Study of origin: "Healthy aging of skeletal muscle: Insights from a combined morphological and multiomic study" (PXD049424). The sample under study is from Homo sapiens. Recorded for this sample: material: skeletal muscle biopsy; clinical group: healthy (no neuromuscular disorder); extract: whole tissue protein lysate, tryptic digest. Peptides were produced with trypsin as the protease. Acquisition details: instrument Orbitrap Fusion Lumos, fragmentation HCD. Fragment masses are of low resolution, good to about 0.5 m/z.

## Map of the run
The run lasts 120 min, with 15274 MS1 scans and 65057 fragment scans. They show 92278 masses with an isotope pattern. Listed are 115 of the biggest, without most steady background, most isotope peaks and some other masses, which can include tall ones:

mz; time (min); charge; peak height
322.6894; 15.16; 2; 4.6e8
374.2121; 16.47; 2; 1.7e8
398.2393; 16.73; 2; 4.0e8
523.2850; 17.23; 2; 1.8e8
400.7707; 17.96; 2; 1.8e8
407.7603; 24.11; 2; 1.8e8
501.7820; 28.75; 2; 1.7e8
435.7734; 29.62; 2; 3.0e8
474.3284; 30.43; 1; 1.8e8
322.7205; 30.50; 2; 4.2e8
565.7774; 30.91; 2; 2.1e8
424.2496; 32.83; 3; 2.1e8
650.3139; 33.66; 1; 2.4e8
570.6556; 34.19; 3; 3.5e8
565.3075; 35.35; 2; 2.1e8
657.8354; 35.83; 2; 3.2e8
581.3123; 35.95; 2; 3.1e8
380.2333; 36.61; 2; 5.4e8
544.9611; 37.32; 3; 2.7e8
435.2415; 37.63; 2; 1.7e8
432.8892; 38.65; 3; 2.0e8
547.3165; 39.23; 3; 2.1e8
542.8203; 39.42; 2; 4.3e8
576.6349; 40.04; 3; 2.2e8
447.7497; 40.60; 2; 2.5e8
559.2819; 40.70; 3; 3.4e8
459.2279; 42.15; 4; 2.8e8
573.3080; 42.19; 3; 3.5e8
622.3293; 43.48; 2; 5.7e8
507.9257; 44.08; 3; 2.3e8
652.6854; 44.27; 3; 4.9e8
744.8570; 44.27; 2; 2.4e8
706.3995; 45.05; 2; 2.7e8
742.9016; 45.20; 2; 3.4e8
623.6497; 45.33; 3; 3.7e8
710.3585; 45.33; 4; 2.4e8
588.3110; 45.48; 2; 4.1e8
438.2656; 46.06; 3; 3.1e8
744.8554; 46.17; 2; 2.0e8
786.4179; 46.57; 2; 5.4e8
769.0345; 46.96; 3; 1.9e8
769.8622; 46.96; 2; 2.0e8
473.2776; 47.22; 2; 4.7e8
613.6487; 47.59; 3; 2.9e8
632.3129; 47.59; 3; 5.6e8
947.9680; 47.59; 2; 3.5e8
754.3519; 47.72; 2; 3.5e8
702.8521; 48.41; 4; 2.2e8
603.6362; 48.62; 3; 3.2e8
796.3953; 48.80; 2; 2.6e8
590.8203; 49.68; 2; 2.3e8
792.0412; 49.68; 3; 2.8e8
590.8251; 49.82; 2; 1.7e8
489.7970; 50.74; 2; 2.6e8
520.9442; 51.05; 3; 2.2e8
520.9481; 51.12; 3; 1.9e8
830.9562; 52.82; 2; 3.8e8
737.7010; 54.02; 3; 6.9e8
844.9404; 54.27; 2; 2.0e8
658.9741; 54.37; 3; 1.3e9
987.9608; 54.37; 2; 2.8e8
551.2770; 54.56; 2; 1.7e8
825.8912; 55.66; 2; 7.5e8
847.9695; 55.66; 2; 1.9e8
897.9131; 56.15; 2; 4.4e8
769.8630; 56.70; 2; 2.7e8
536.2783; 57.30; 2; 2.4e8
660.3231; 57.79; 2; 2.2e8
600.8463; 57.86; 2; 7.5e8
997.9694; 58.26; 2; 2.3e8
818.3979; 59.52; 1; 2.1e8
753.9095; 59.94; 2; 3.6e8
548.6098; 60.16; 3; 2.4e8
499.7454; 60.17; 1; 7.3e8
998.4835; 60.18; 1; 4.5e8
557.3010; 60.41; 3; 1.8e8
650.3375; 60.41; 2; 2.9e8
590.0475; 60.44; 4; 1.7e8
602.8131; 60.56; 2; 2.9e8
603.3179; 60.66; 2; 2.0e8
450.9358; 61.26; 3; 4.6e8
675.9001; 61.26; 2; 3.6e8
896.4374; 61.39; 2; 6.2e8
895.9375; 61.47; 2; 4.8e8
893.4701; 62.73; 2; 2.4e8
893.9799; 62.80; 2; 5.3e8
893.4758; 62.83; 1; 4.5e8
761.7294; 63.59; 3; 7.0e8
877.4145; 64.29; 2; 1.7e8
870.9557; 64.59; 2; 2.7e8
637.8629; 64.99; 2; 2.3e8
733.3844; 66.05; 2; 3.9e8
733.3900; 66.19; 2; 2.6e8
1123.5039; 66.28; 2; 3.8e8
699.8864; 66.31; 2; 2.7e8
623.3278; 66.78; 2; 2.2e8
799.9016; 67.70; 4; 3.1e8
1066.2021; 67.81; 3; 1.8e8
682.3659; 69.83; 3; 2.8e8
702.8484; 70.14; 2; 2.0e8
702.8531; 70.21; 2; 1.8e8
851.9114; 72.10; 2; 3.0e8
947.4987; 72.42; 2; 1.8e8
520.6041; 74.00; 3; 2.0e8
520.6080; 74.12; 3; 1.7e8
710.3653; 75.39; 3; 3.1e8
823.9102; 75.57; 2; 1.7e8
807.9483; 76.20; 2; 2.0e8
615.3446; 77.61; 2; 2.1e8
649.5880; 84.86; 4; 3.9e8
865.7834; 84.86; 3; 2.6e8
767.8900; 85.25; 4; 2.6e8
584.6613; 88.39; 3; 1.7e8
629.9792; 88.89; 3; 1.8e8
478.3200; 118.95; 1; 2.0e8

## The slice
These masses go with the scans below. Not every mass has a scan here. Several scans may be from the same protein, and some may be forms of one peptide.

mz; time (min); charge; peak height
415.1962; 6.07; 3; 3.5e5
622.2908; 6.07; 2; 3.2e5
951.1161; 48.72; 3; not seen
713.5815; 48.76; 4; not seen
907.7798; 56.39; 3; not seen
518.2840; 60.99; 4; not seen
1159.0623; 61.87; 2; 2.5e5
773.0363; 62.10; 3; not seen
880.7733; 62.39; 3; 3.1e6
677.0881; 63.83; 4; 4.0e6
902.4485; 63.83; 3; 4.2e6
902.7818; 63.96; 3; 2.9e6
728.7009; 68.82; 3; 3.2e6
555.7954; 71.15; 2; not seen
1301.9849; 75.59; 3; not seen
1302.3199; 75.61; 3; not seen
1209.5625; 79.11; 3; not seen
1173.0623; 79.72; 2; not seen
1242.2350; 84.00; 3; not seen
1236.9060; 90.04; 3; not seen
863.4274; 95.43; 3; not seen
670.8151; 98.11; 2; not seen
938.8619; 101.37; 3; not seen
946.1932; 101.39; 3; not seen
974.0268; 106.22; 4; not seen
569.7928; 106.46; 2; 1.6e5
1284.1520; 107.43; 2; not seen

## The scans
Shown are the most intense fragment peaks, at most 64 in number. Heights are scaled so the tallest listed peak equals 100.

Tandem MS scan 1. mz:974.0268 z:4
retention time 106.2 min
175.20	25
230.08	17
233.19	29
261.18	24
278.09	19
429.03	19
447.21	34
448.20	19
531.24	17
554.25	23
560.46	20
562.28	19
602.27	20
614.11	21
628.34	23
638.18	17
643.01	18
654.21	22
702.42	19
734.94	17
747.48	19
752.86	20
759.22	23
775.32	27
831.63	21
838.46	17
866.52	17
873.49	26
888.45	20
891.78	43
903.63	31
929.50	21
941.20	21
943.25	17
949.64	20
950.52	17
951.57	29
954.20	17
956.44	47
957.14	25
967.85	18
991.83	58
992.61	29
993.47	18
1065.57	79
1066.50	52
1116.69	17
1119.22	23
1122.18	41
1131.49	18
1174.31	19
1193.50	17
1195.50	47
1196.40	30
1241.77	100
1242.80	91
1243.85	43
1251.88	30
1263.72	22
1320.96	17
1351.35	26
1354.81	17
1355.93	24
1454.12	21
Matched peaks:
* 175.20 = a2
* 447.21 = b4
* 560.46 = b5
* 602.27 = y5
* 638.18 = y17³⁺
* 903.63 = y8
* 956.44 = y17²⁺ or b16²⁺
* 991.83 = b17²⁺
* 1065.57 = y19²⁺
* 1122.18 = y20²⁺
* 1195.50 = y21²⁺
* 1241.77 = y11
* 1242.80 = y11 M+1
* 1351.35 = y24²⁺
* 1354.81 = y12
* 1454.12 = y13
Ranking:
1. DSEDIYNLKNPTLFIFAEN(deam)DVVIPLKDVSLLTQK (0.65)
2. DSEDIYNLKNPTLFIFAENDVVIPLKDVSLLTQK via the M+1 peak (0.05)
3. DSEDIYN(deam)LKNPTLFIFAENDVVIPLKDVSLLTQK (0.05)
4. another sequence or form (0.25)

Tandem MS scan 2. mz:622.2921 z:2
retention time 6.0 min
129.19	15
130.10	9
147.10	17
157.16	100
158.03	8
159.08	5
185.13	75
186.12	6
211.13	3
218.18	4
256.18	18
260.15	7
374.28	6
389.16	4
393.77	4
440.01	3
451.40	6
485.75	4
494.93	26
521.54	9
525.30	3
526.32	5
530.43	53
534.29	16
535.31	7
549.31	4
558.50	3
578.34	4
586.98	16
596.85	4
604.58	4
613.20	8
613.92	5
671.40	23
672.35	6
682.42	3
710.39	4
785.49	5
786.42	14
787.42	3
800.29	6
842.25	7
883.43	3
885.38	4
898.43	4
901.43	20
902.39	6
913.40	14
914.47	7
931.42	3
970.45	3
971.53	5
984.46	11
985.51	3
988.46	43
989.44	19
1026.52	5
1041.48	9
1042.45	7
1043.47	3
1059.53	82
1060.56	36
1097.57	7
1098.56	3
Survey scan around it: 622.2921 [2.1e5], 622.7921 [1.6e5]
Matched peaks:
* 129.19 = y1-H2O
* 147.10 = y1
* 157.16 = a2
* 185.13 = b2
* 256.18 = b3
* 260.15 = y2
* 374.28 = y3
* 393.77 = y6²⁺
* 451.40 = y7²⁺
* 494.93 = y8²⁺
* 521.54 = y9-H2O²⁺
* 530.43 = y9²⁺
* 534.29 = y4
* 535.31 = y4 M+1
* 586.98 = y10²⁺
* 613.20 = prec-H2O²⁺
* 671.40 = y5
* 672.35 = y5 M+1
* 710.39 = b7
* 786.42 = y6
* 787.42 = y6 M+1
* 883.43 = y7-H2O
* 901.43 = y7
* 902.39 = y7 M+1
* 970.45 = y8-H2O
* 971.53 = y8-NH3
* 984.46 = b9
* 985.51 = b9 M+1
* 988.46 = y8
* 989.44 = y8 M+1
* 1041.48 = y9-H2O
* 1059.53 = y9
* 1060.56 = y9 M+1
* 1097.57 = b10
* 1098.56 = b10 M+1
Ranking:
1. ALASDDHC(cam)NLK (0.99)

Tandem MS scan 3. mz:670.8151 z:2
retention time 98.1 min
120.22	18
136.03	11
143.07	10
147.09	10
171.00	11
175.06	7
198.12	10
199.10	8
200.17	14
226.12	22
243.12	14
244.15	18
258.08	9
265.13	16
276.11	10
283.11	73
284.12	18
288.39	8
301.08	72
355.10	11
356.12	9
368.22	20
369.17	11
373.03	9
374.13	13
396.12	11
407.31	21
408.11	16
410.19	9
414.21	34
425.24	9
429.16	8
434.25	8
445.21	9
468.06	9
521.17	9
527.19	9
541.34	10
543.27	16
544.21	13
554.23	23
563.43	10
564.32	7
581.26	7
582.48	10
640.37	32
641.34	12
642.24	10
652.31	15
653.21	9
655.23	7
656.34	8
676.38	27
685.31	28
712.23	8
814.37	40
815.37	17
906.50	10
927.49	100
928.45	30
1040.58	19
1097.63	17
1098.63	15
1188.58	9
Matched peaks:
* 120.22 = F immonium
* 143.07 = b1
* 147.09 = y1
* 226.12 = b2-H2O
* 244.15 = b2
* 276.11 = y2
* 283.11 = b3-H2O
* 301.08 = b3
* 407.31 = y3
* 414.21 = b4
* 527.19 = b5
* 554.23 = y4
* 656.34 = b6
* 685.31 = y5
* 814.37 = y6
* 815.37 = y6 M+1
* 906.50 = a8
* 927.49 = y7
* 928.45 = y7 M+1
* 1040.58 = y8
* 1097.63 = y9
* 1098.63 = y9 M+1
Ranking:
1. (fo)-NTGIIEMFMEK (0.90)

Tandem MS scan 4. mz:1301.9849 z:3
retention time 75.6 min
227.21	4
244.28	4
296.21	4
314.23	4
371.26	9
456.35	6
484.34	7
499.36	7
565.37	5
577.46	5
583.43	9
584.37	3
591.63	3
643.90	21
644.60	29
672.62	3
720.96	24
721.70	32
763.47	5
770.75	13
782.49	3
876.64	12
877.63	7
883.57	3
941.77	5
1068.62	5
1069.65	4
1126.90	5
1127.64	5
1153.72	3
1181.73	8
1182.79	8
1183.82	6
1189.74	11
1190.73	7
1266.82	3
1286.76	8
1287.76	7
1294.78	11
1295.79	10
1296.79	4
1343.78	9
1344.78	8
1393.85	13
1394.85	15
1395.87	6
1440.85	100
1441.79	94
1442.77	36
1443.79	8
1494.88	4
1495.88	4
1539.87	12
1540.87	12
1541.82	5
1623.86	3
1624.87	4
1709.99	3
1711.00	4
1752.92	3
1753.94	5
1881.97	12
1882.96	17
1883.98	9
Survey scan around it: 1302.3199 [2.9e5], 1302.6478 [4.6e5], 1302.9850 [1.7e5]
Matched peaks:
* 227.21 = b2-NH3
* 244.28 = b2
* 499.36 = b5
* 577.46 = y5
* 591.63 = b11²⁺
* 643.90 = y12²⁺
* 672.62 = y13²⁺
* 720.96 = y14²⁺
* 763.47 = y7
* 770.75 = y15²⁺
* 782.49 = b7
* 876.64 = y8
* 877.63 = y8 M+1
* 883.57 = b8
* 941.77 = b17²⁺
* 1068.62 = b10
* 1069.65 = b10 M+1
* 1126.90 = b21²⁺
* 1153.72 = a11
* 1181.73 = b11
* 1189.74 = y11
* 1190.73 = y11 M+1
* 1266.82 = a12
* 1286.76 = y12
* 1287.76 = y12 M+1
* 1294.78 = b12
* 1295.79 = b12 M+1
* 1343.78 = y13
* 1344.78 = y13 M+1
* 1393.85 = b13
* 1440.85 = y14
* 1441.79 = y14 M+1
* 1494.88 = b14
* 1495.88 = b14 M+1
* 1539.87 = y15
* 1540.87 = y15 M+1
* 1623.86 = b15
* 1624.87 = b15 M+1
* 1709.99 = y17
* 1711.00 = y17 M+1
* 1752.92 = b16
* 1881.97 = b17
* 1882.96 = b17 M+1
Ranking:
1. SRPSAPWTGQIIVTEEEPSEGIVPGPPTDLSVTEATR (0.90)

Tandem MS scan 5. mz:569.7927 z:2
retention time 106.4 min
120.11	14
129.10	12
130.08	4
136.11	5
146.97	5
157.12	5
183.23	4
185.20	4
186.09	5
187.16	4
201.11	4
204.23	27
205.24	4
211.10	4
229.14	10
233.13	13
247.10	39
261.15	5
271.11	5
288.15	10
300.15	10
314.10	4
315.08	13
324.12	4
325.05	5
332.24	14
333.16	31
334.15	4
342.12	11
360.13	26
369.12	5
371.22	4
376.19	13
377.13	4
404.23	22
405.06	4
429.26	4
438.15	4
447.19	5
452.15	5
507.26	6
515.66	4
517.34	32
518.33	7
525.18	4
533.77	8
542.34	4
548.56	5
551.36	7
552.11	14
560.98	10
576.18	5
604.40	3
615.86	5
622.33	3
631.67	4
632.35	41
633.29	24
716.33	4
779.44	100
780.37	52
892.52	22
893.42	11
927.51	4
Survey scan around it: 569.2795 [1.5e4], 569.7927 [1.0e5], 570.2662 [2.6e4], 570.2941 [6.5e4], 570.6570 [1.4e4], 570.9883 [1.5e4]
Matched peaks:
* 120.11 = F immonium
* 129.10 = y1-H2O
* 186.09 = y2-H2O
* 204.23 = y2
* 229.14 = b2-H2O
* 247.10 = b2
* 332.24 = a3
* 333.16 = y3
* 342.12 = b3-H2O
* 360.13 = b3
* 404.23 = y4
* 405.06 = y4 M+1
* 507.26 = b4
* 517.34 = y5
* 518.33 = y5 M+1
* 560.98 = prec-H2O²⁺
* 604.40 = b5-H2O
* 622.33 = b5
* 632.35 = y6
* 779.44 = y7
* 780.37 = y7 M+1
* 892.52 = y8
* 893.42 = y8 M+1
Ranking:
1. (fo)-FALFDLAEGK (0.80)
2. another sequence or form (0.20)

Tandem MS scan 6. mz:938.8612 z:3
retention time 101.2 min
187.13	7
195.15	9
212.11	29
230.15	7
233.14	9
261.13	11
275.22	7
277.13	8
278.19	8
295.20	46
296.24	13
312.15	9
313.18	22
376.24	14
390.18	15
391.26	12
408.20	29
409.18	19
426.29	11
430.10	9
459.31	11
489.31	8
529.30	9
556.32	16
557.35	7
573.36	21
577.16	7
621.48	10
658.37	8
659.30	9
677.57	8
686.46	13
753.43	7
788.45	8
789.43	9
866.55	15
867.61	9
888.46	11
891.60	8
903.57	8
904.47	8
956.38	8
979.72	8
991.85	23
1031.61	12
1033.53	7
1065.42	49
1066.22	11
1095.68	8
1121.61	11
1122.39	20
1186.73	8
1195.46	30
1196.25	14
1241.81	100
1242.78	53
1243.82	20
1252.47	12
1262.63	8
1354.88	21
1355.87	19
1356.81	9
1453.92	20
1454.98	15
Matched peaks:
* 195.15 = b2-NH3
* 212.11 = b2
* 275.22 = y2
* 295.20 = b3-H2O
* 313.18 = b3
* 376.24 = y3
* 426.29 = b4
* 489.31 = y4
* 556.32 = b5-NH3
* 557.35 = b5-NH3 M+1
* 573.36 = b5
* 621.48 = y11²⁺
* 658.37 = a6
* 686.46 = b6
* 788.45 = y7
* 891.60 = y16²⁺
* 903.57 = y8
* 904.47 = b8
* 956.38 = y17²⁺ or b17²⁺
* 991.85 = y18²⁺
* 1031.61 = y9
* 1033.53 = b9
* 1065.42 = y19²⁺
* 1121.61 = y20²⁺
* 1195.46 = y21²⁺
* 1241.81 = y11
* 1242.78 = y11 M+1
* 1262.63 = b11
* 1354.88 = y12
* 1355.87 = y12 M+1
* 1453.92 = y13
* 1454.98 = y13 M+1
Ranking:
1. NPTLFIFAENDVVIPLKDVSLLTQK (0.99)

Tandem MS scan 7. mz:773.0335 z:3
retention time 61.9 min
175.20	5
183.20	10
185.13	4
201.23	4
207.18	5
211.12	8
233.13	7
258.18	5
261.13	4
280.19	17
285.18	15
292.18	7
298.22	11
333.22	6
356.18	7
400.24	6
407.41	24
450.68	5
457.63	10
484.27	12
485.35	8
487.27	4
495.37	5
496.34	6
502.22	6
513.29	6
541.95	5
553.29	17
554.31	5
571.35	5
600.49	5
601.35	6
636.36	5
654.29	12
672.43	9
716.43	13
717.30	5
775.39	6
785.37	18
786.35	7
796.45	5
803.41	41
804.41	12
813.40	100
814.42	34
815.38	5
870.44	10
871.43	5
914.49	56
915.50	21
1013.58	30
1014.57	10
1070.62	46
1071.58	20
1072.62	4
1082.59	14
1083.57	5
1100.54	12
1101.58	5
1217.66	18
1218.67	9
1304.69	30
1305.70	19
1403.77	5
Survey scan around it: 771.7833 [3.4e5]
Matched peaks:
* 175.20 = y1
* 207.18 = b4²⁺
* 285.18 = b2
* 333.22 = y3
* 356.18 = b3
* 407.41 = y7²⁺
* 450.68 = b9²⁺
* 484.27 = b5
* 496.34 = y4
* 541.95 = b11-H2O²⁺
* 553.29 = y5
* 554.31 = y5 M+1
* 571.35 = b6
* 600.49 = y11-H2O²⁺
* 654.29 = b7-H2O
* 672.43 = b7
* 716.43 = y6
* 717.30 = y6 M+1
* 775.39 = a8
* 785.37 = b8-H2O
* 786.35 = b8-H2O M+1
* 796.45 = y7-NH3
* 803.41 = b8
* 804.41 = b8 M+1
* 813.40 = y7
* 814.42 = y7 M+1
* 914.49 = y8
* 915.50 = y8 M+1
* 1013.58 = y9 or b10
* 1070.62 = y10
* 1071.58 = y10 M+1
* 1082.59 = b11-H2O
* 1083.57 = b11-H2O M+1
* 1100.54 = b11
* 1101.58 = b11 M+1
* 1217.66 = y11
* 1218.67 = y11 M+1
* 1304.69 = y12 or b13
* 1403.77 = b14
Ranking:
1. FHAGASTMPLSFGVTPYGYASR (0.90)

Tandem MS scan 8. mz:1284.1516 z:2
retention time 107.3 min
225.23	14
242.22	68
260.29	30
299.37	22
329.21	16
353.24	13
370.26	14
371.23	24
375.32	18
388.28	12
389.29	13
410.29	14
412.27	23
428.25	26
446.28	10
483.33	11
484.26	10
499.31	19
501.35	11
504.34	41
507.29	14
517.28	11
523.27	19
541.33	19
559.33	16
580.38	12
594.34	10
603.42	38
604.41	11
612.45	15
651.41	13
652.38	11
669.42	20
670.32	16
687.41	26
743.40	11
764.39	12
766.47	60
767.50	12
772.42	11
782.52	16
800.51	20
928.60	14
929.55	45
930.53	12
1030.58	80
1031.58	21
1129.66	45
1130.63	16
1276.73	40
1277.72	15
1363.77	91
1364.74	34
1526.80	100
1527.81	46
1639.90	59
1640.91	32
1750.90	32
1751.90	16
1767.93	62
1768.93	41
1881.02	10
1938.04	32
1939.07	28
Matched peaks:
* 225.23 = b2-NH3
* 242.22 = b2
* 260.29 = y2
* 329.21 = b3
* 375.32 = y3
* 412.27 = b4-H2O
* 483.33 = b5-H2O
* 501.35 = b5
* 504.34 = y4
* 603.42 = y5
* 604.41 = y5 M+1
* 612.45 = b6-H2O
* 669.42 = b7-H2O
* 687.41 = b7
* 766.47 = y6
* 767.50 = y6 M+1
* 772.42 = a8
* 782.52 = b8-H2O
* 800.51 = b8
* 928.60 = b9
* 929.55 = y7
* 930.53 = y7 M+1
* 1030.58 = y8
* 1031.58 = y8 M+1
* 1129.66 = y9
* 1130.63 = y9 M+1
* 1276.73 = y10
* 1277.72 = y10 M+1
* 1363.77 = y11
* 1364.74 = y11 M+1
* 1526.80 = y12
* 1527.81 = y12 M+1
* 1639.90 = y13
* 1640.91 = y13 M+1
* 1750.90 = y14-NH3
* 1751.90 = y14-NH3 M+1
* 1767.93 = y14
* 1768.93 = y14 M+1
* 1881.02 = y15
* 1938.04 = y16
* 1939.07 = y16 M+1
Ranking:
1. IQSTAEGIQLYSFVTYYVEDLK (0.99)

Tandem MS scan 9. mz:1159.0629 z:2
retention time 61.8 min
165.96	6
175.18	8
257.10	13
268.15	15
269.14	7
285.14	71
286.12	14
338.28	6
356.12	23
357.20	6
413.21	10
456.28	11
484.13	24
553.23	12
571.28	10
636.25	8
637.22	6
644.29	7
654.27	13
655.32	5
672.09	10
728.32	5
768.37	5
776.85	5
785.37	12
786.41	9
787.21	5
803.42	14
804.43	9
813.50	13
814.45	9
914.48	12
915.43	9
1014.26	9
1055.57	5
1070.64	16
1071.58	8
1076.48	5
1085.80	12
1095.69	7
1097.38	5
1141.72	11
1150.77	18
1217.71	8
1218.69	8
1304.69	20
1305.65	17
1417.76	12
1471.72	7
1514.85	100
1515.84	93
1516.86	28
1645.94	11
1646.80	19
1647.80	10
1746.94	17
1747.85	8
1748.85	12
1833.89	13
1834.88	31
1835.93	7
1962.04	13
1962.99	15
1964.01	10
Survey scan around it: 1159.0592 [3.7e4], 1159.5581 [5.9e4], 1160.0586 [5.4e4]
The same neutral mass as scan 7, at another charge and at about the same time. Shared peaks include that scan's b3, b6, b8, y1, y7, y8, y10 and y11.
Matched peaks:
* 175.18 = y1
* 257.10 = a2
* 268.15 = b2-NH3
* 285.14 = b2
* 338.28 = b3-H2O
* 356.12 = b3
* 357.20 = b3 M+1
* 413.21 = b4
* 456.28 = a5
* 553.23 = b6-H2O or y5
* 571.28 = b6
* 644.29 = a7
* 654.27 = b7-H2O
* 785.37 = b8-H2O
* 803.42 = b8
* 804.43 = b8 M+1
* 813.50 = y7
* 814.45 = y7 M+1
* 914.48 = y8
* 915.43 = y8 M+1
* 1070.64 = y10
* 1071.58 = y10 M+1
* 1085.80 = y21²⁺
* 1217.71 = y11
* 1218.69 = y11 M+1
* 1304.69 = y12 or b13
* 1417.76 = y13
* 1514.85 = y14
* 1515.84 = y14 M+1
* 1645.94 = y15
* 1746.94 = y16
* 1747.85 = y16 M+1
* 1833.89 = y17
* 1962.04 = y19
* 1962.99 = y19 M+1
Ranking:
1. FHAGASTMPLSFGVTPYGYASR (0.99)

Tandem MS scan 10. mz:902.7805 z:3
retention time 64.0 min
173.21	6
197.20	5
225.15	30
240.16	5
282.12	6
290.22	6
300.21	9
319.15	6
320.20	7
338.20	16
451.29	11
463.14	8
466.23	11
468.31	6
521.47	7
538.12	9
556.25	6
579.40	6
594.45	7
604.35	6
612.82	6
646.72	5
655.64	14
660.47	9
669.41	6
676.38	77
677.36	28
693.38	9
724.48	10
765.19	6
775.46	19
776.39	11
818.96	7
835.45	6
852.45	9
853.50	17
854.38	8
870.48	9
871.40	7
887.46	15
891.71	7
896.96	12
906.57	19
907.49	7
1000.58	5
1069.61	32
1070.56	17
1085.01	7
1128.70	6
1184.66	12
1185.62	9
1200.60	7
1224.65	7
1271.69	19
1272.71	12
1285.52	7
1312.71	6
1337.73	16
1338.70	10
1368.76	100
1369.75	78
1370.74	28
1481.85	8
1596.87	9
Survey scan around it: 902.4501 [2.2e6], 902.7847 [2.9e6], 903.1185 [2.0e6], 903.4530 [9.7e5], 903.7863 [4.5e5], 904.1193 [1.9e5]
Matched peaks:
* 197.20 = a2
* 225.15 = b2
* 290.22 = y5²⁺
* 319.15 = y3
* 320.20 = b3-H2O
* 338.20 = b3
* 451.29 = b4
* 466.23 = y4
* 579.40 = y5
* 612.82 = b11²⁺
* 660.47 = b12-H2O²⁺
* 669.41 = b12²⁺
* 676.38 = y6
* 677.36 = y6 M+1
* 724.48 = b7
* 775.46 = y7
* 776.39 = y7 M+1
* 818.96 = b15²⁺
* 835.45 = b8-H2O
* 853.50 = b8
* 854.38 = b8 M+1
* 891.71 = b16-H2O²⁺
* 906.57 = y8
* 907.49 = y8 M+1
* 1069.61 = y9
* 1070.56 = y9 M+1
* 1184.66 = y10
* 1185.62 = y10 M+1
* 1224.65 = b11
* 1271.69 = y11
* 1272.71 = y11 M+1
* 1337.73 = b12
* 1338.70 = b12 M+1
* 1368.76 = y12
* 1369.75 = y12 M+1
* 1481.85 = y13
Ranking:
1. HSLLSGEEKENLPSDYMVPIFSGR via the M+1 peak (0.90)

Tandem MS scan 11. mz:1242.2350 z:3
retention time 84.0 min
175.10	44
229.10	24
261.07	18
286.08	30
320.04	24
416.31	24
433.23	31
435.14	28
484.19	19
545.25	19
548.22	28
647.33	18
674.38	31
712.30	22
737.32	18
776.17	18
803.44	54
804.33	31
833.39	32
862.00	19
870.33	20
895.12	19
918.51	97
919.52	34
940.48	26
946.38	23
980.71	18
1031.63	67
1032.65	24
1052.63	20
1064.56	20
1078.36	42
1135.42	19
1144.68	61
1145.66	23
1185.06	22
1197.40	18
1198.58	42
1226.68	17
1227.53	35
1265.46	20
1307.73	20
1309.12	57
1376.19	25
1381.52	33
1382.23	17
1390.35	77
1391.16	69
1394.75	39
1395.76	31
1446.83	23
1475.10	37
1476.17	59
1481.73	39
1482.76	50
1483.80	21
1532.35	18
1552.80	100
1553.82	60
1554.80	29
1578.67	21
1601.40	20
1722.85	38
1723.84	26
Matched peaks:
* 175.10 = y1
* 229.10 = b2
* 286.08 = b3
* 416.31 = y3
* 433.23 = b4
* 545.25 = y4
* 548.22 = b5
* 647.33 = y17³⁺
* 674.38 = y5
* 803.44 = y6
* 804.33 = y6 M+1
* 833.39 = b8
* 862.00 = y15²⁺
* 918.51 = y7
* 946.38 = b9
* 1031.63 = y8
* 1032.65 = y8 M+1
* 1078.36 = y19²⁺
* 1144.68 = y9
* 1145.66 = y9 M+1
* 1185.06 = y21²⁺
* 1265.46 = y22²⁺
* 1307.73 = y10
* 1390.35 = y24²⁺
* 1394.75 = y11
* 1395.76 = y11 M+1
* 1446.83 = y25²⁺
* 1475.10 = y26²⁺
* 1481.73 = y12
* 1552.80 = y13
* 1553.82 = y13 M+1
* 1722.85 = y15
* 1723.84 = y15 M+1
Ranking:
1. DLGM(ox)DDLGIYSC(cam)DVTDTDGIASSYLIDEEELKR (0.99)

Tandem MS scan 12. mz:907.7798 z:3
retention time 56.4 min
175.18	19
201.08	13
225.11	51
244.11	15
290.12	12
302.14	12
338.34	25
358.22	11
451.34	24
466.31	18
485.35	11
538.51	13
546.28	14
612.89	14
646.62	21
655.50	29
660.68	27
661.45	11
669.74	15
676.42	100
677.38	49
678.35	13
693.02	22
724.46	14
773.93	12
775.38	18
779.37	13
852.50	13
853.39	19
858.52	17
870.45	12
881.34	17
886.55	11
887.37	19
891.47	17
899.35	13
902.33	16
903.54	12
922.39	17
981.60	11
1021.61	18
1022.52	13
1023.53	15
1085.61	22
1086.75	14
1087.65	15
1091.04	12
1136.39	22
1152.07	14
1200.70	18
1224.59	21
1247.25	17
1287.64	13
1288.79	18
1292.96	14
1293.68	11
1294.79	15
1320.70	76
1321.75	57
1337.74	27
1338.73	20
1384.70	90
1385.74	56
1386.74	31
Matched peaks:
* 175.18 = y1
* 225.11 = b2
* 302.14 = y3-NH3
* 338.34 = b3
* 451.34 = b4
* 466.31 = y4
* 612.89 = b11²⁺
* 676.42 = y6
* 677.38 = y6 M+1
* 693.02 = y12²⁺
* 724.46 = b7
* 775.38 = y7
* 853.39 = b8
* 891.47 = b16-H2O²⁺
* 922.39 = y8
* 981.60 = b9
* 1023.53 = b18²⁺
* 1085.61 = y9
* 1086.75 = y9 M+1
* 1136.39 = y20²⁺
* 1200.70 = y10
* 1224.59 = b11
* 1287.64 = y11
* 1292.96 = y23²⁺
* 1337.74 = b12
* 1338.73 = b12 M+1
* 1384.70 = y12
* 1385.74 = y12 M+1
Ranking:
1. HSLLSGEEKENLPSDYM(ox)VPIFSGR (0.99)

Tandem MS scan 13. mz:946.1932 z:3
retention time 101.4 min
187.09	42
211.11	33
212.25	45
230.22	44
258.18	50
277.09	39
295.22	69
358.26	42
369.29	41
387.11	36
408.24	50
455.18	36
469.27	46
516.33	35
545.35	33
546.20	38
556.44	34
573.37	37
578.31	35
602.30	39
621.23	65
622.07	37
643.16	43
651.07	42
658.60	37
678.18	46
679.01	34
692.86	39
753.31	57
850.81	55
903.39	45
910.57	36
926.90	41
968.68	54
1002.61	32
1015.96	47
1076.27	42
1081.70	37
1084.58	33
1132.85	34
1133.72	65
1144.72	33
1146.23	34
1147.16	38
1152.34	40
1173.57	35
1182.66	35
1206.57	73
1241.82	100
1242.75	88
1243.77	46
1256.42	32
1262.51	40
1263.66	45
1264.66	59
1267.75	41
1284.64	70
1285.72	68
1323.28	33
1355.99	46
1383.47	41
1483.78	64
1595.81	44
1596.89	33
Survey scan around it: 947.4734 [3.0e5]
Relative to scan 6, this peptide measures about 22.00 Da heavier. Recurring here: scan 6's b2, b5 and y11. Moved by the same mass, divided by the ion's charge: scan 6's b11 to 1284.64, y18²⁺ to 1002.61, y19²⁺ to 1076.27, y20²⁺ to 1132.85, y21²⁺ to 1206.57.
Matched peaks:
* 212.25 = b2
* 295.22 = b3-H2O
* 573.37 = b5
* 602.30 = y5 or y16³⁺
* 678.18 = y12²⁺
* 903.39 = b16²⁺ or y8
* 1002.61 = y18²⁺
* 1076.27 = y19²⁺
* 1132.85 = y20²⁺
* 1144.72 = y10
* 1206.57 = y21²⁺
* 1241.82 = y11
* 1242.75 = y11 M+1
* 1284.64 = b11
* 1285.72 = b11 M+1
* 1595.81 = b14
* 1596.89 = b14 M+1
Ranking:
1. NPTLFIFAENDVVIPLKDVSLLTQK plus a sodium ion in place of a proton (+21.982 Da), site not determined (0.90)

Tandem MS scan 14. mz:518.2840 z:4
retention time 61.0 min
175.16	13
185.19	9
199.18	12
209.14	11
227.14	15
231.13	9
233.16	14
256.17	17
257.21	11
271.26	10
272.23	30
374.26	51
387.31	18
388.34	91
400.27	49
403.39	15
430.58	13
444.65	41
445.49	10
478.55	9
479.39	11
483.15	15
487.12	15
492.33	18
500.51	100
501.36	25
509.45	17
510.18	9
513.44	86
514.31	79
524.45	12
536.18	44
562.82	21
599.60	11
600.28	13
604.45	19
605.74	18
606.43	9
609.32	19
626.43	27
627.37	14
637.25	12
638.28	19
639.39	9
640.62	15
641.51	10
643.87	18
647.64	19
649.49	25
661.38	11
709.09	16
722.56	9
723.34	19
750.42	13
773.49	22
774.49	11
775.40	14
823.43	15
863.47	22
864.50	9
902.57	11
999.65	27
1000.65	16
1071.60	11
Matched peaks:
* 175.16 = y1
* 256.17 = b2
* 272.23 = y2
* 387.31 = y6²⁺
* 400.27 = y3
* 500.51 = y8²⁺
* 513.44 = y4
* 536.18 = y9²⁺ or b9²⁺
* 604.45 = y10²⁺
* 626.43 = y5
* 627.37 = y5 M+1
* 637.25 = b5
* 649.49 = b11²⁺
* 723.34 = b12²⁺
* 750.42 = b6
* 773.49 = y6
* 774.49 = y6 M+1
* 863.47 = b7
* 864.50 = b7 M+1
* 902.57 = y7
* 999.65 = y8
* 1000.65 = y8 M+1
* 1071.60 = b9
Ranking:
1. (fo)-LNEDHLLHAPEFIIKPR (0.85)
2. another sequence or form (0.15)

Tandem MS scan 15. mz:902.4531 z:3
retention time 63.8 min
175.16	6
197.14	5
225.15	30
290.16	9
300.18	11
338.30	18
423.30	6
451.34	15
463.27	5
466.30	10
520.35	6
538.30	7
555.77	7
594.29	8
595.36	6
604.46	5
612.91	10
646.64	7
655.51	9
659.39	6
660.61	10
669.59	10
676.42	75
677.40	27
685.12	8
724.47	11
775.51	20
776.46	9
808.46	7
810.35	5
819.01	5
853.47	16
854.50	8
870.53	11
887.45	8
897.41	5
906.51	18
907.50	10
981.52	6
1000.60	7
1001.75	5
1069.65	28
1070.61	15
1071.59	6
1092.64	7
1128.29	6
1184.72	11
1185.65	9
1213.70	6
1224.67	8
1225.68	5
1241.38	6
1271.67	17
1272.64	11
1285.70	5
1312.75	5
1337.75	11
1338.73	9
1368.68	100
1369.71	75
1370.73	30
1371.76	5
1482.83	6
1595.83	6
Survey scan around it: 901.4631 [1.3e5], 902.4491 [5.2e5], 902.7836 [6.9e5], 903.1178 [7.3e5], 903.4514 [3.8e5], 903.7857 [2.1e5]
Against scan 12, this peptide measures about 15.98 Da lighter. Shared peaks include that scan's b9, b11, b11²⁺, b12, y1, y4, y6 and y7. Moved by the same mass, divided by the ion's charge: that scan's y8 to 906.51, y9 to 1069.65, y11 to 1271.67, y12 to 1368.68, y12²⁺ to 685.12.
Matched peaks:
* 175.16 = y1
* 197.14 = a2
* 225.15 = b2
* 290.16 = y5²⁺
* 338.30 = b3
* 423.30 = a4
* 451.34 = b4
* 466.30 = y4
* 520.35 = b5-H2O
* 538.30 = b5
* 555.77 = b10²⁺
* 612.91 = b11²⁺
* 659.39 = y6-NH3
* 660.61 = b12-H2O²⁺
* 669.59 = b12²⁺
* 676.42 = y6
* 677.40 = y6 M+1
* 685.12 = y12²⁺
* 724.47 = b7
* 775.51 = y7
* 776.46 = y7 M+1
* 819.01 = b15²⁺
* 853.47 = b8
* 854.50 = b8 M+1
* 906.51 = y8
* 907.50 = y8 M+1
* 981.52 = b9
* 1069.65 = y9
* 1070.61 = y9 M+1
* 1092.64 = b10-H2O
* 1128.29 = y20²⁺
* 1184.72 = y10 or y21²⁺
* 1224.67 = b11
* 1225.68 = b11 M+1
* 1241.38 = y22²⁺
* 1271.67 = y11
* 1272.64 = y11 M+1
* 1337.75 = b12
* 1338.73 = b12 M+1
* 1368.68 = y12
* 1369.71 = y12 M+1
* 1595.83 = y14
Ranking:
1. HSLLSGEEKENLPSDYMVPIFSGR (0.90)

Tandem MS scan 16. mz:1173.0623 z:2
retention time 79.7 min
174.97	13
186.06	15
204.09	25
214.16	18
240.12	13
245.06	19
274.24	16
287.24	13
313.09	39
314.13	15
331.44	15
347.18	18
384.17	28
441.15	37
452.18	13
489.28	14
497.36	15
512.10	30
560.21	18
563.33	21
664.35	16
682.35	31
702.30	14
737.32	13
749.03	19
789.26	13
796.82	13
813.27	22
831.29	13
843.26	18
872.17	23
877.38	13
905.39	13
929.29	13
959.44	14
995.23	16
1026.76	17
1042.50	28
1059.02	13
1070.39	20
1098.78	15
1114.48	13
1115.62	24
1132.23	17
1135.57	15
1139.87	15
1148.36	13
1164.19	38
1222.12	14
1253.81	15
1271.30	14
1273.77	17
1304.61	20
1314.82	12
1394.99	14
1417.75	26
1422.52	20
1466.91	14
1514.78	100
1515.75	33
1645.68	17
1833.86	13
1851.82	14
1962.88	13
Relative to scan 9, the neutral mass is about 28.00 Da heavier. Recurring here: scan 9's y1, y10, y13, y14, y15 and y17. Moved by the same mass: that scan's b2 to 313.09, b3 to 384.17, b4 to 441.15, b8 to 831.29.
Matched peaks:
* 174.97 = y1
* 245.06 = y2-NH3
* 313.09 = b2
* 384.17 = b3
* 441.15 = b4
* 512.10 = b5
* 682.35 = b7-H2O
* 749.03 = y14-H2O²⁺
* 813.27 = b8-H2O or y7
* 831.29 = b8
* 1042.50 = b20²⁺
* 1070.39 = y10
* 1164.19 = prec-H2O²⁺
* 1304.61 = y12
* 1417.75 = y13
* 1514.78 = y14
* 1515.75 = y14 M+1
* 1645.68 = y15
* 1833.86 = y17
Ranking:
1. (fo)-FHAGASTMPLSFGVTPYGYASR (0.90)

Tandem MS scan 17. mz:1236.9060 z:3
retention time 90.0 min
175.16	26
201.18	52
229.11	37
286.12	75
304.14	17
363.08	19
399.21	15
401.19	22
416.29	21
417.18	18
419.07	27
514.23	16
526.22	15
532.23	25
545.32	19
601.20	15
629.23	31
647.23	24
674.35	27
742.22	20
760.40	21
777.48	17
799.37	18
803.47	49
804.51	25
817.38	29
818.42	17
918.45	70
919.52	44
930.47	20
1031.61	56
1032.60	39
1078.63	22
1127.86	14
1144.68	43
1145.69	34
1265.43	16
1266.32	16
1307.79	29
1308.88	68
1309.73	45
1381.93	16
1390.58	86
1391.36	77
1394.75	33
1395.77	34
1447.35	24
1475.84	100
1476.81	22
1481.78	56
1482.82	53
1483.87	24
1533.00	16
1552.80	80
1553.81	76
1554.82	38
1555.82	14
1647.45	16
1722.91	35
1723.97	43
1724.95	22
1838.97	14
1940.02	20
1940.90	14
Compared with scan 11, the neutral mass is about 15.99 Da lighter. The peaks in common include that scan's y9, y10, y11, y12, y13, y15, y22²⁺ and y24²⁺. Shifted by that mass: scan 11's b5 to 532.23, b8 to 817.38, b9 to 930.47.
Matched peaks:
* 175.16 = y1
* 201.18 = a2
* 229.11 = b2
* 286.12 = b3
* 399.21 = b4-H2O
* 416.29 = y3
* 514.23 = b5-H2O
* 532.23 = b5
* 545.32 = y4
* 629.23 = b6-H2O
* 647.23 = b6
* 674.35 = y5
* 760.40 = b7
* 799.37 = b8-H2O
* 803.47 = y6
* 804.51 = y6 M+1
* 817.38 = b8
* 818.42 = b8 M+1
* 918.45 = y7
* 930.47 = b9
* 1031.61 = y8
* 1032.60 = y8 M+1
* 1127.86 = y20²⁺
* 1144.68 = y9
* 1145.69 = y9 M+1
* 1265.43 = y22²⁺
* 1307.79 = y10
* 1308.88 = y23²⁺
* 1390.58 = y24²⁺
* 1394.75 = y11
* 1481.78 = y12
* 1482.82 = y12 M+1
* 1552.80 = y13
* 1553.81 = y13 M+1
* 1647.45 = b30²⁺
* 1722.91 = y15
* 1723.97 = y15 M+1
Ranking:
1. DLGMDDLGIYSC(cam)DVTDTDGIASSYLIDEEELKR (0.90)

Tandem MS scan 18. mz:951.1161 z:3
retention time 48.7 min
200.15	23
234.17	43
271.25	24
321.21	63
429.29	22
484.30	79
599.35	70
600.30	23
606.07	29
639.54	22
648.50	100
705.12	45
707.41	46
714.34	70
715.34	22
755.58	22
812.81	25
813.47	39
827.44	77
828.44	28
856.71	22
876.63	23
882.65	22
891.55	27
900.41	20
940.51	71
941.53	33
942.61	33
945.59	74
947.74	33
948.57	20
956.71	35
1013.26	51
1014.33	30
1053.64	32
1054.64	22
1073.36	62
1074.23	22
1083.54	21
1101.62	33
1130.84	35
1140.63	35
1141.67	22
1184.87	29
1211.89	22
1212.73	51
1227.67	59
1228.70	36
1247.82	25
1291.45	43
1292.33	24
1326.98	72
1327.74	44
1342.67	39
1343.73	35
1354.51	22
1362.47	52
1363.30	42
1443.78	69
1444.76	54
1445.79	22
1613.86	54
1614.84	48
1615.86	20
Matched peaks:
* 200.15 = b2
* 234.17 = y2
* 271.25 = b3
* 321.21 = y3
* 429.29 = b5
* 484.30 = y4
* 599.35 = y5
* 600.30 = y5 M+1
* 639.54 = b13-H2O²⁺
* 648.50 = b13²⁺
* 705.12 = b14²⁺
* 707.41 = b7
* 714.34 = y6
* 715.34 = y6 M+1
* 755.58 = b15²⁺
* 812.81 = b16²⁺
* 827.44 = y7
* 828.44 = y7 M+1
* 856.71 = b17²⁺
* 940.51 = y8
* 941.53 = y8 M+1
* 956.71 = b19²⁺
* 1013.26 = b20²⁺
* 1053.64 = y9
* 1054.64 = y9 M+1
* 1073.36 = y20²⁺
* 1083.54 = b11-H2O
* 1101.62 = b11
* 1130.84 = y21²⁺
* 1140.63 = y10
* 1141.67 = y10 M+1
* 1184.87 = b23²⁺
* 1211.89 = y22²⁺
* 1227.67 = y11
* 1228.70 = y11 M+1
* 1247.82 = y23²⁺
* 1291.45 = y24²⁺
* 1326.98 = y25²⁺
* 1342.67 = y12
* 1343.73 = y12 M+1
* 1362.47 = y26²⁺
* 1443.78 = y13
* 1444.76 = y13 M+1
* 1613.86 = y15
* 1614.84 = y15 M+1
Ranking:
1. KAASAYDYGSSHGLTDSSLLLDDYSSK (0.99)

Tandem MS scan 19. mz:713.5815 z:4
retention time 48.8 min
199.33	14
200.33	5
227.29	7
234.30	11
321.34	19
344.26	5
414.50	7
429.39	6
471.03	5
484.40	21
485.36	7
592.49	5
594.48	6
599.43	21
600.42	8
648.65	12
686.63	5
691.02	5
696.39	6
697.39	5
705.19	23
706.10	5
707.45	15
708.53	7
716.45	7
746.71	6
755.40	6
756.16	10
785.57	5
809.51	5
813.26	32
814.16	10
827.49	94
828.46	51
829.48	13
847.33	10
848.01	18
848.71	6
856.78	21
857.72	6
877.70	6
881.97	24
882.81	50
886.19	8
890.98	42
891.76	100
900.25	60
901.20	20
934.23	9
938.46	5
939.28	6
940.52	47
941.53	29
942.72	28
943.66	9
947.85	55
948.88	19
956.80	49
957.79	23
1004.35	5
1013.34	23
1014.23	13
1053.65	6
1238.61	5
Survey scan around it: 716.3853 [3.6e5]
Same neutral mass as scan 18, in a different charge state and at about the same time. The peaks in common include that scan's b20²⁺, y2, y3, y4, y5, y7, y8 and y9.
Matched peaks:
* 234.30 = y2
* 321.34 = y3
* 414.50 = y7²⁺
* 429.39 = b5
* 484.40 = y4
* 485.36 = y4 M+1
* 592.49 = b6
* 599.43 = y5
* 600.42 = y5 M+1
* 648.65 = b13²⁺
* 705.19 = b14²⁺
* 707.45 = b7
* 708.53 = b7 M+1
* 755.40 = b15²⁺
* 809.51 = y7-H2O
* 813.26 = b16²⁺
* 827.49 = y7
* 828.46 = y7 M+1
* 856.78 = b17²⁺
* 890.98 = b18-H2O²⁺
* 900.25 = b18²⁺
* 940.52 = y8
* 941.53 = y8 M+1
* 956.80 = b19²⁺
* 1013.34 = b20²⁺
* 1053.65 = y9
* 1238.61 = b12
Ranking:
1. KAASAYDYGSSHGLTDSSLLLDDYSSK (0.90)

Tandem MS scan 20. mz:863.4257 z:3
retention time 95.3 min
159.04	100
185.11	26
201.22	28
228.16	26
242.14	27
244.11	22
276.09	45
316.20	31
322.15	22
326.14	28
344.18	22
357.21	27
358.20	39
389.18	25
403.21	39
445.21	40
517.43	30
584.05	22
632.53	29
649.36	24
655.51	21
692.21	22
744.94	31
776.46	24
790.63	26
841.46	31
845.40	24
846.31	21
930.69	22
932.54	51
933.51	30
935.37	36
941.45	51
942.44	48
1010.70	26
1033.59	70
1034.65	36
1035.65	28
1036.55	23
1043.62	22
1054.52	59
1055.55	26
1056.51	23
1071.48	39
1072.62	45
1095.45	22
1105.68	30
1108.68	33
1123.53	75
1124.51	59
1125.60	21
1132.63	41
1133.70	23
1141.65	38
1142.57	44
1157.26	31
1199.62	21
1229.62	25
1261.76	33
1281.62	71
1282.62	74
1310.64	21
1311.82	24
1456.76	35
Matched peaks:
* 159.04 = W immonium
* 242.14 = y2-H2O
* 403.21 = b4
* 517.43 = y9²⁺
* 649.36 = b6
* 655.51 = b11-H2O²⁺
* 932.54 = y8
* 933.51 = y8 M+1
* 941.45 = b8
* 1033.59 = y9
* 1034.65 = y9 M+1
* 1054.52 = b9
* 1055.55 = b9 M+1
* 1108.68 = b19²⁺
* 1123.53 = b10-H2O
* 1124.51 = b10-H2O M+1
* 1132.63 = y10
* 1133.70 = y10 M+1
* 1141.65 = b10
* 1261.76 = y11
* 1310.64 = b11-NH3
* 1456.76 = b12
Ranking:
1. (pyro)-QGPHFVEYLSWEVTGEC(cam)NVLLK (0.99)

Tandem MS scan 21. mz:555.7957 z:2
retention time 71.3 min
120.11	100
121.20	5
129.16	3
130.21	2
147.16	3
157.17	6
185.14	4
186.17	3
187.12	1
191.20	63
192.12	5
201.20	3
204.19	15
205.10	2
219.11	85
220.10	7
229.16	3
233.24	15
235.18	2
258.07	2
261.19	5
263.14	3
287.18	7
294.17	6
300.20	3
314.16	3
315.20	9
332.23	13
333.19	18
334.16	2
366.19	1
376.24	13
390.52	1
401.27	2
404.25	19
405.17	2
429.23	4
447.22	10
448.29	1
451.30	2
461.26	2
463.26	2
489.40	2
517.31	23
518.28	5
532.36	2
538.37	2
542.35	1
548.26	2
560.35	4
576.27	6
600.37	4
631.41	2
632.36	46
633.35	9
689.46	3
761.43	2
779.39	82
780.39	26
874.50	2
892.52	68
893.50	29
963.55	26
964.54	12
Matched peaks:
* 129.16 = y1-H2O
* 147.16 = y1
* 191.20 = a2
* 201.20 = b2-H2O
* 204.19 = y2
* 219.11 = b2
* 314.16 = b3-H2O
* 315.20 = y3-H2O or b3-NH3
* 332.23 = b3
* 333.19 = y3
* 404.25 = y4
* 405.17 = y4 M+1
* 447.22 = y8²⁺
* 451.30 = a4
* 461.26 = b4-H2O
* 517.31 = y5
* 518.28 = y5 M+1
* 576.27 = b5-H2O
* 632.36 = y6
* 633.35 = y6 M+1
* 689.46 = b6-H2O
* 779.39 = y7
* 780.39 = y7 M+1
* 874.50 = y8-H2O
* 892.52 = y8
* 893.50 = y8 M+1
* 963.55 = y9
* 964.54 = b9
Ranking:
1. FALFDLAEGK (0.99)

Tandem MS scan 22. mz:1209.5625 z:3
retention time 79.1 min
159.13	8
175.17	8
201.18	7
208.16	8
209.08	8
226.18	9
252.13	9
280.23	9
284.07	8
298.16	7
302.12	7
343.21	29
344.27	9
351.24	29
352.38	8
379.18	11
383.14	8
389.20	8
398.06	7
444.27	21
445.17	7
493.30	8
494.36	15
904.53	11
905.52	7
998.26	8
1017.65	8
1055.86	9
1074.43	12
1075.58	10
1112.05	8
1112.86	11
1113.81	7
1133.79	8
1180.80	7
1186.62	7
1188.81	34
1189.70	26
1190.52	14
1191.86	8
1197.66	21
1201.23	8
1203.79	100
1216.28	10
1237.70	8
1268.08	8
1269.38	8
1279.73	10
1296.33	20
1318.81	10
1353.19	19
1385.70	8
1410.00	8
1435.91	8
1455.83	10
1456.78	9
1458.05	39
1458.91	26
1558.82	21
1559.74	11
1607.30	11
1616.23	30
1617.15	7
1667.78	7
Matched peaks:
* 159.13 = W immonium
* 208.16 = b2-H2O
* 226.18 = b2
* 280.23 = y5²⁺ or b3-NH3
* 343.21 = y3
* 379.18 = b4-NH3
* 444.27 = y4
* 445.17 = y4 M+1
* 493.30 = b5-H2O
* 904.53 = y8 or b10-H2O
* 1017.65 = b11-H2O
* 1074.43 = b21²⁺ or b12-H2O
* 1112.86 = y20²⁺
* 1186.62 = y21²⁺
* 1203.79 = prec-H2O³⁺
* 1237.70 = b13-H2O
* 1268.08 = y22²⁺
* 1296.33 = y23²⁺
* 1318.81 = b25²⁺
* 1353.19 = y24²⁺ or b26-H2O²⁺
* 1385.70 = b14-NH3
* 1410.00 = y25²⁺
* 1458.05 = y26²⁺
* 1558.82 = y29²⁺
* 1607.30 = y30-H2O²⁺
* 1616.23 = y30²⁺
Ranking:
1. QPAVDGGSPILGYFIDKCEVGTDSWSQCNDTPVK (0.90)

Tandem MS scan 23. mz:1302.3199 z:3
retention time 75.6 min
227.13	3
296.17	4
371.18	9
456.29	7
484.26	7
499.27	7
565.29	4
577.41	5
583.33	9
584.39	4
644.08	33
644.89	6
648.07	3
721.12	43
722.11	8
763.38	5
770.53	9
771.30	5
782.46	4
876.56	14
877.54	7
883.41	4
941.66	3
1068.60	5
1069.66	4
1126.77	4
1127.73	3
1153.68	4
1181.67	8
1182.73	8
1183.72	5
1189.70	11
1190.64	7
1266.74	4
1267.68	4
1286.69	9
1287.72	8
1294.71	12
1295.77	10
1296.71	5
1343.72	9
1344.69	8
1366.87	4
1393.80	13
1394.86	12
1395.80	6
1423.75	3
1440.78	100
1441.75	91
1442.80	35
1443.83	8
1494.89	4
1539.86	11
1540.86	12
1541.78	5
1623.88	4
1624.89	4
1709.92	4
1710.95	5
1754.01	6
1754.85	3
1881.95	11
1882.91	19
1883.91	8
Matched peaks:
* 227.13 = b2-NH3
* 499.27 = b5
* 577.41 = y5
* 644.08 = y12²⁺
* 648.07 = b12²⁺
* 721.12 = y14²⁺
* 763.38 = y7
* 770.53 = y15²⁺
* 782.46 = b7
* 876.56 = y8
* 877.54 = y8 M+1
* 883.41 = b8
* 941.66 = b17²⁺
* 1068.60 = b10
* 1069.66 = b10 M+1
* 1126.77 = b21²⁺
* 1153.68 = a11
* 1181.67 = b11
* 1189.70 = y11
* 1190.64 = y11 M+1
* 1266.74 = a12
* 1286.69 = y12
* 1287.72 = y12 M+1
* 1294.71 = b12
* 1295.77 = b12 M+1
* 1343.72 = y13
* 1344.69 = y13 M+1
* 1393.80 = b13
* 1394.86 = b13 M+1
* 1423.75 = y14-NH3
* 1440.78 = y14
* 1441.75 = y14 M+1
* 1494.89 = b14
* 1539.86 = y15
* 1540.86 = y15 M+1
* 1623.88 = b15
* 1624.89 = b15 M+1
* 1709.92 = y17
* 1710.95 = y17 M+1
* 1881.95 = b17
Ranking:
1. SRPSAPWTGQIIVTEEEPSEGIVPGPPTDLSVTEATR via the M+1 peak (0.25)
2. SRPSAPWTGQ(deam)IIVTEEEPSEGIVPGPPTDLSVTEATR (0.20)
3. another sequence or form (0.55)
A deamidated peptide is hard to tell from a heavier isotope of the unmodified one.

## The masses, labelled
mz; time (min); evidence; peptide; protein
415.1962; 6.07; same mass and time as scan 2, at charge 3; ALASDDHC(cam)NLK; MYOM1
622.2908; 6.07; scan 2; ALASDDHC(cam)NLK; MYOM1
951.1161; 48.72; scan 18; KAASAYDYGSSHGLTDSSLLLDDYSSK; MYOM1
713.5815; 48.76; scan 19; KAASAYDYGSSHGLTDSSLLLDDYSSK; MYOM1
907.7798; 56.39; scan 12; HSLLSGEEKENLPSDYM(ox)VPIFSGR; MYOM1
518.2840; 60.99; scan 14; (fo)-LNEDHLLHAPEFIIKPR; MYOM1
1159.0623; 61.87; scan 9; FHAGASTMPLSFGVTPYGYASR; MYOM1
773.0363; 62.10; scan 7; FHAGASTMPLSFGVTPYGYASR; MYOM1
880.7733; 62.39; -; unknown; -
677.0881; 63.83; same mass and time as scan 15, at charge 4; HSLLSGEEKENLPSDYMVPIFSGR; MYOM1
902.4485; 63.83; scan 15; HSLLSGEEKENLPSDYMVPIFSGR; MYOM1
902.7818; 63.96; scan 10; HSLLSGEEKENLPSDYMVPIFSGR via the M+1 peak; MYOM1
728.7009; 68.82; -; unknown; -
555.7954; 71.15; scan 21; FALFDLAEGK; MYOM1
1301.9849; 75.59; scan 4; SRPSAPWTGQIIVTEEEPSEGIVPGPPTDLSVTEATR; MYOM1
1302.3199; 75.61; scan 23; SRPSAPWTGQIIVTEEEPSEGIVPGPPTDLSVTEATR via the M+1 peak (only a guess); MYOM1, if the peptide is right
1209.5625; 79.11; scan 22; QPAVDGGSPILGYFIDKCEVGTDSWSQCNDTPVK; MYOM1
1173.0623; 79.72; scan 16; (fo)-FHAGASTMPLSFGVTPYGYASR; MYOM1
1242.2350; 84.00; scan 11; DLGM(ox)DDLGIYSC(cam)DVTDTDGIASSYLIDEEELKR; MYOM1
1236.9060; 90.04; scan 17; DLGMDDLGIYSC(cam)DVTDTDGIASSYLIDEEELKR; MYOM1
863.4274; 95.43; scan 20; (pyro)-QGPHFVEYLSWEVTGEC(cam)NVLLK; MYOM1
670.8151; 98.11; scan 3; (fo)-NTGIIEMFMEK; MYOM1
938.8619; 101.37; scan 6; NPTLFIFAENDVVIPLKDVSLLTQK; CMBL
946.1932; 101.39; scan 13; NPTLFIFAENDVVIPLKDVSLLTQK, carrying a sodium ion in place of a proton (+21.982 Da) at an undetermined site; CMBL
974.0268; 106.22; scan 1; DSEDIYNLKNPTLFIFAEN(deam)DVVIPLKDVSLLTQK (uncertain); CMBL, if the peptide is right
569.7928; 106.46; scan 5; (fo)-FALFDLAEGK (uncertain); MYOM1, if the peptide is right
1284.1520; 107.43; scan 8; IQSTAEGIQLYSFVTYYVEDLK; MYOM1

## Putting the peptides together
- Scans 2, 3, 4, 7, 8, 9, 10, 11, 12, 14, 15, 16, 17, 18, 19, 20, 21 and 22: 12 peptides of Myomesin-1 (MYOM1, P52179). These scans cover residues 85-111, 121-144, 268-284, 381-402, 532-565, 615-651, 697-706, 1199-1231, 1297-1307, 1356-1377, 1468-1489 and 1612-1622 of its 1685 residues. Scans 5 and 23 may belong here too.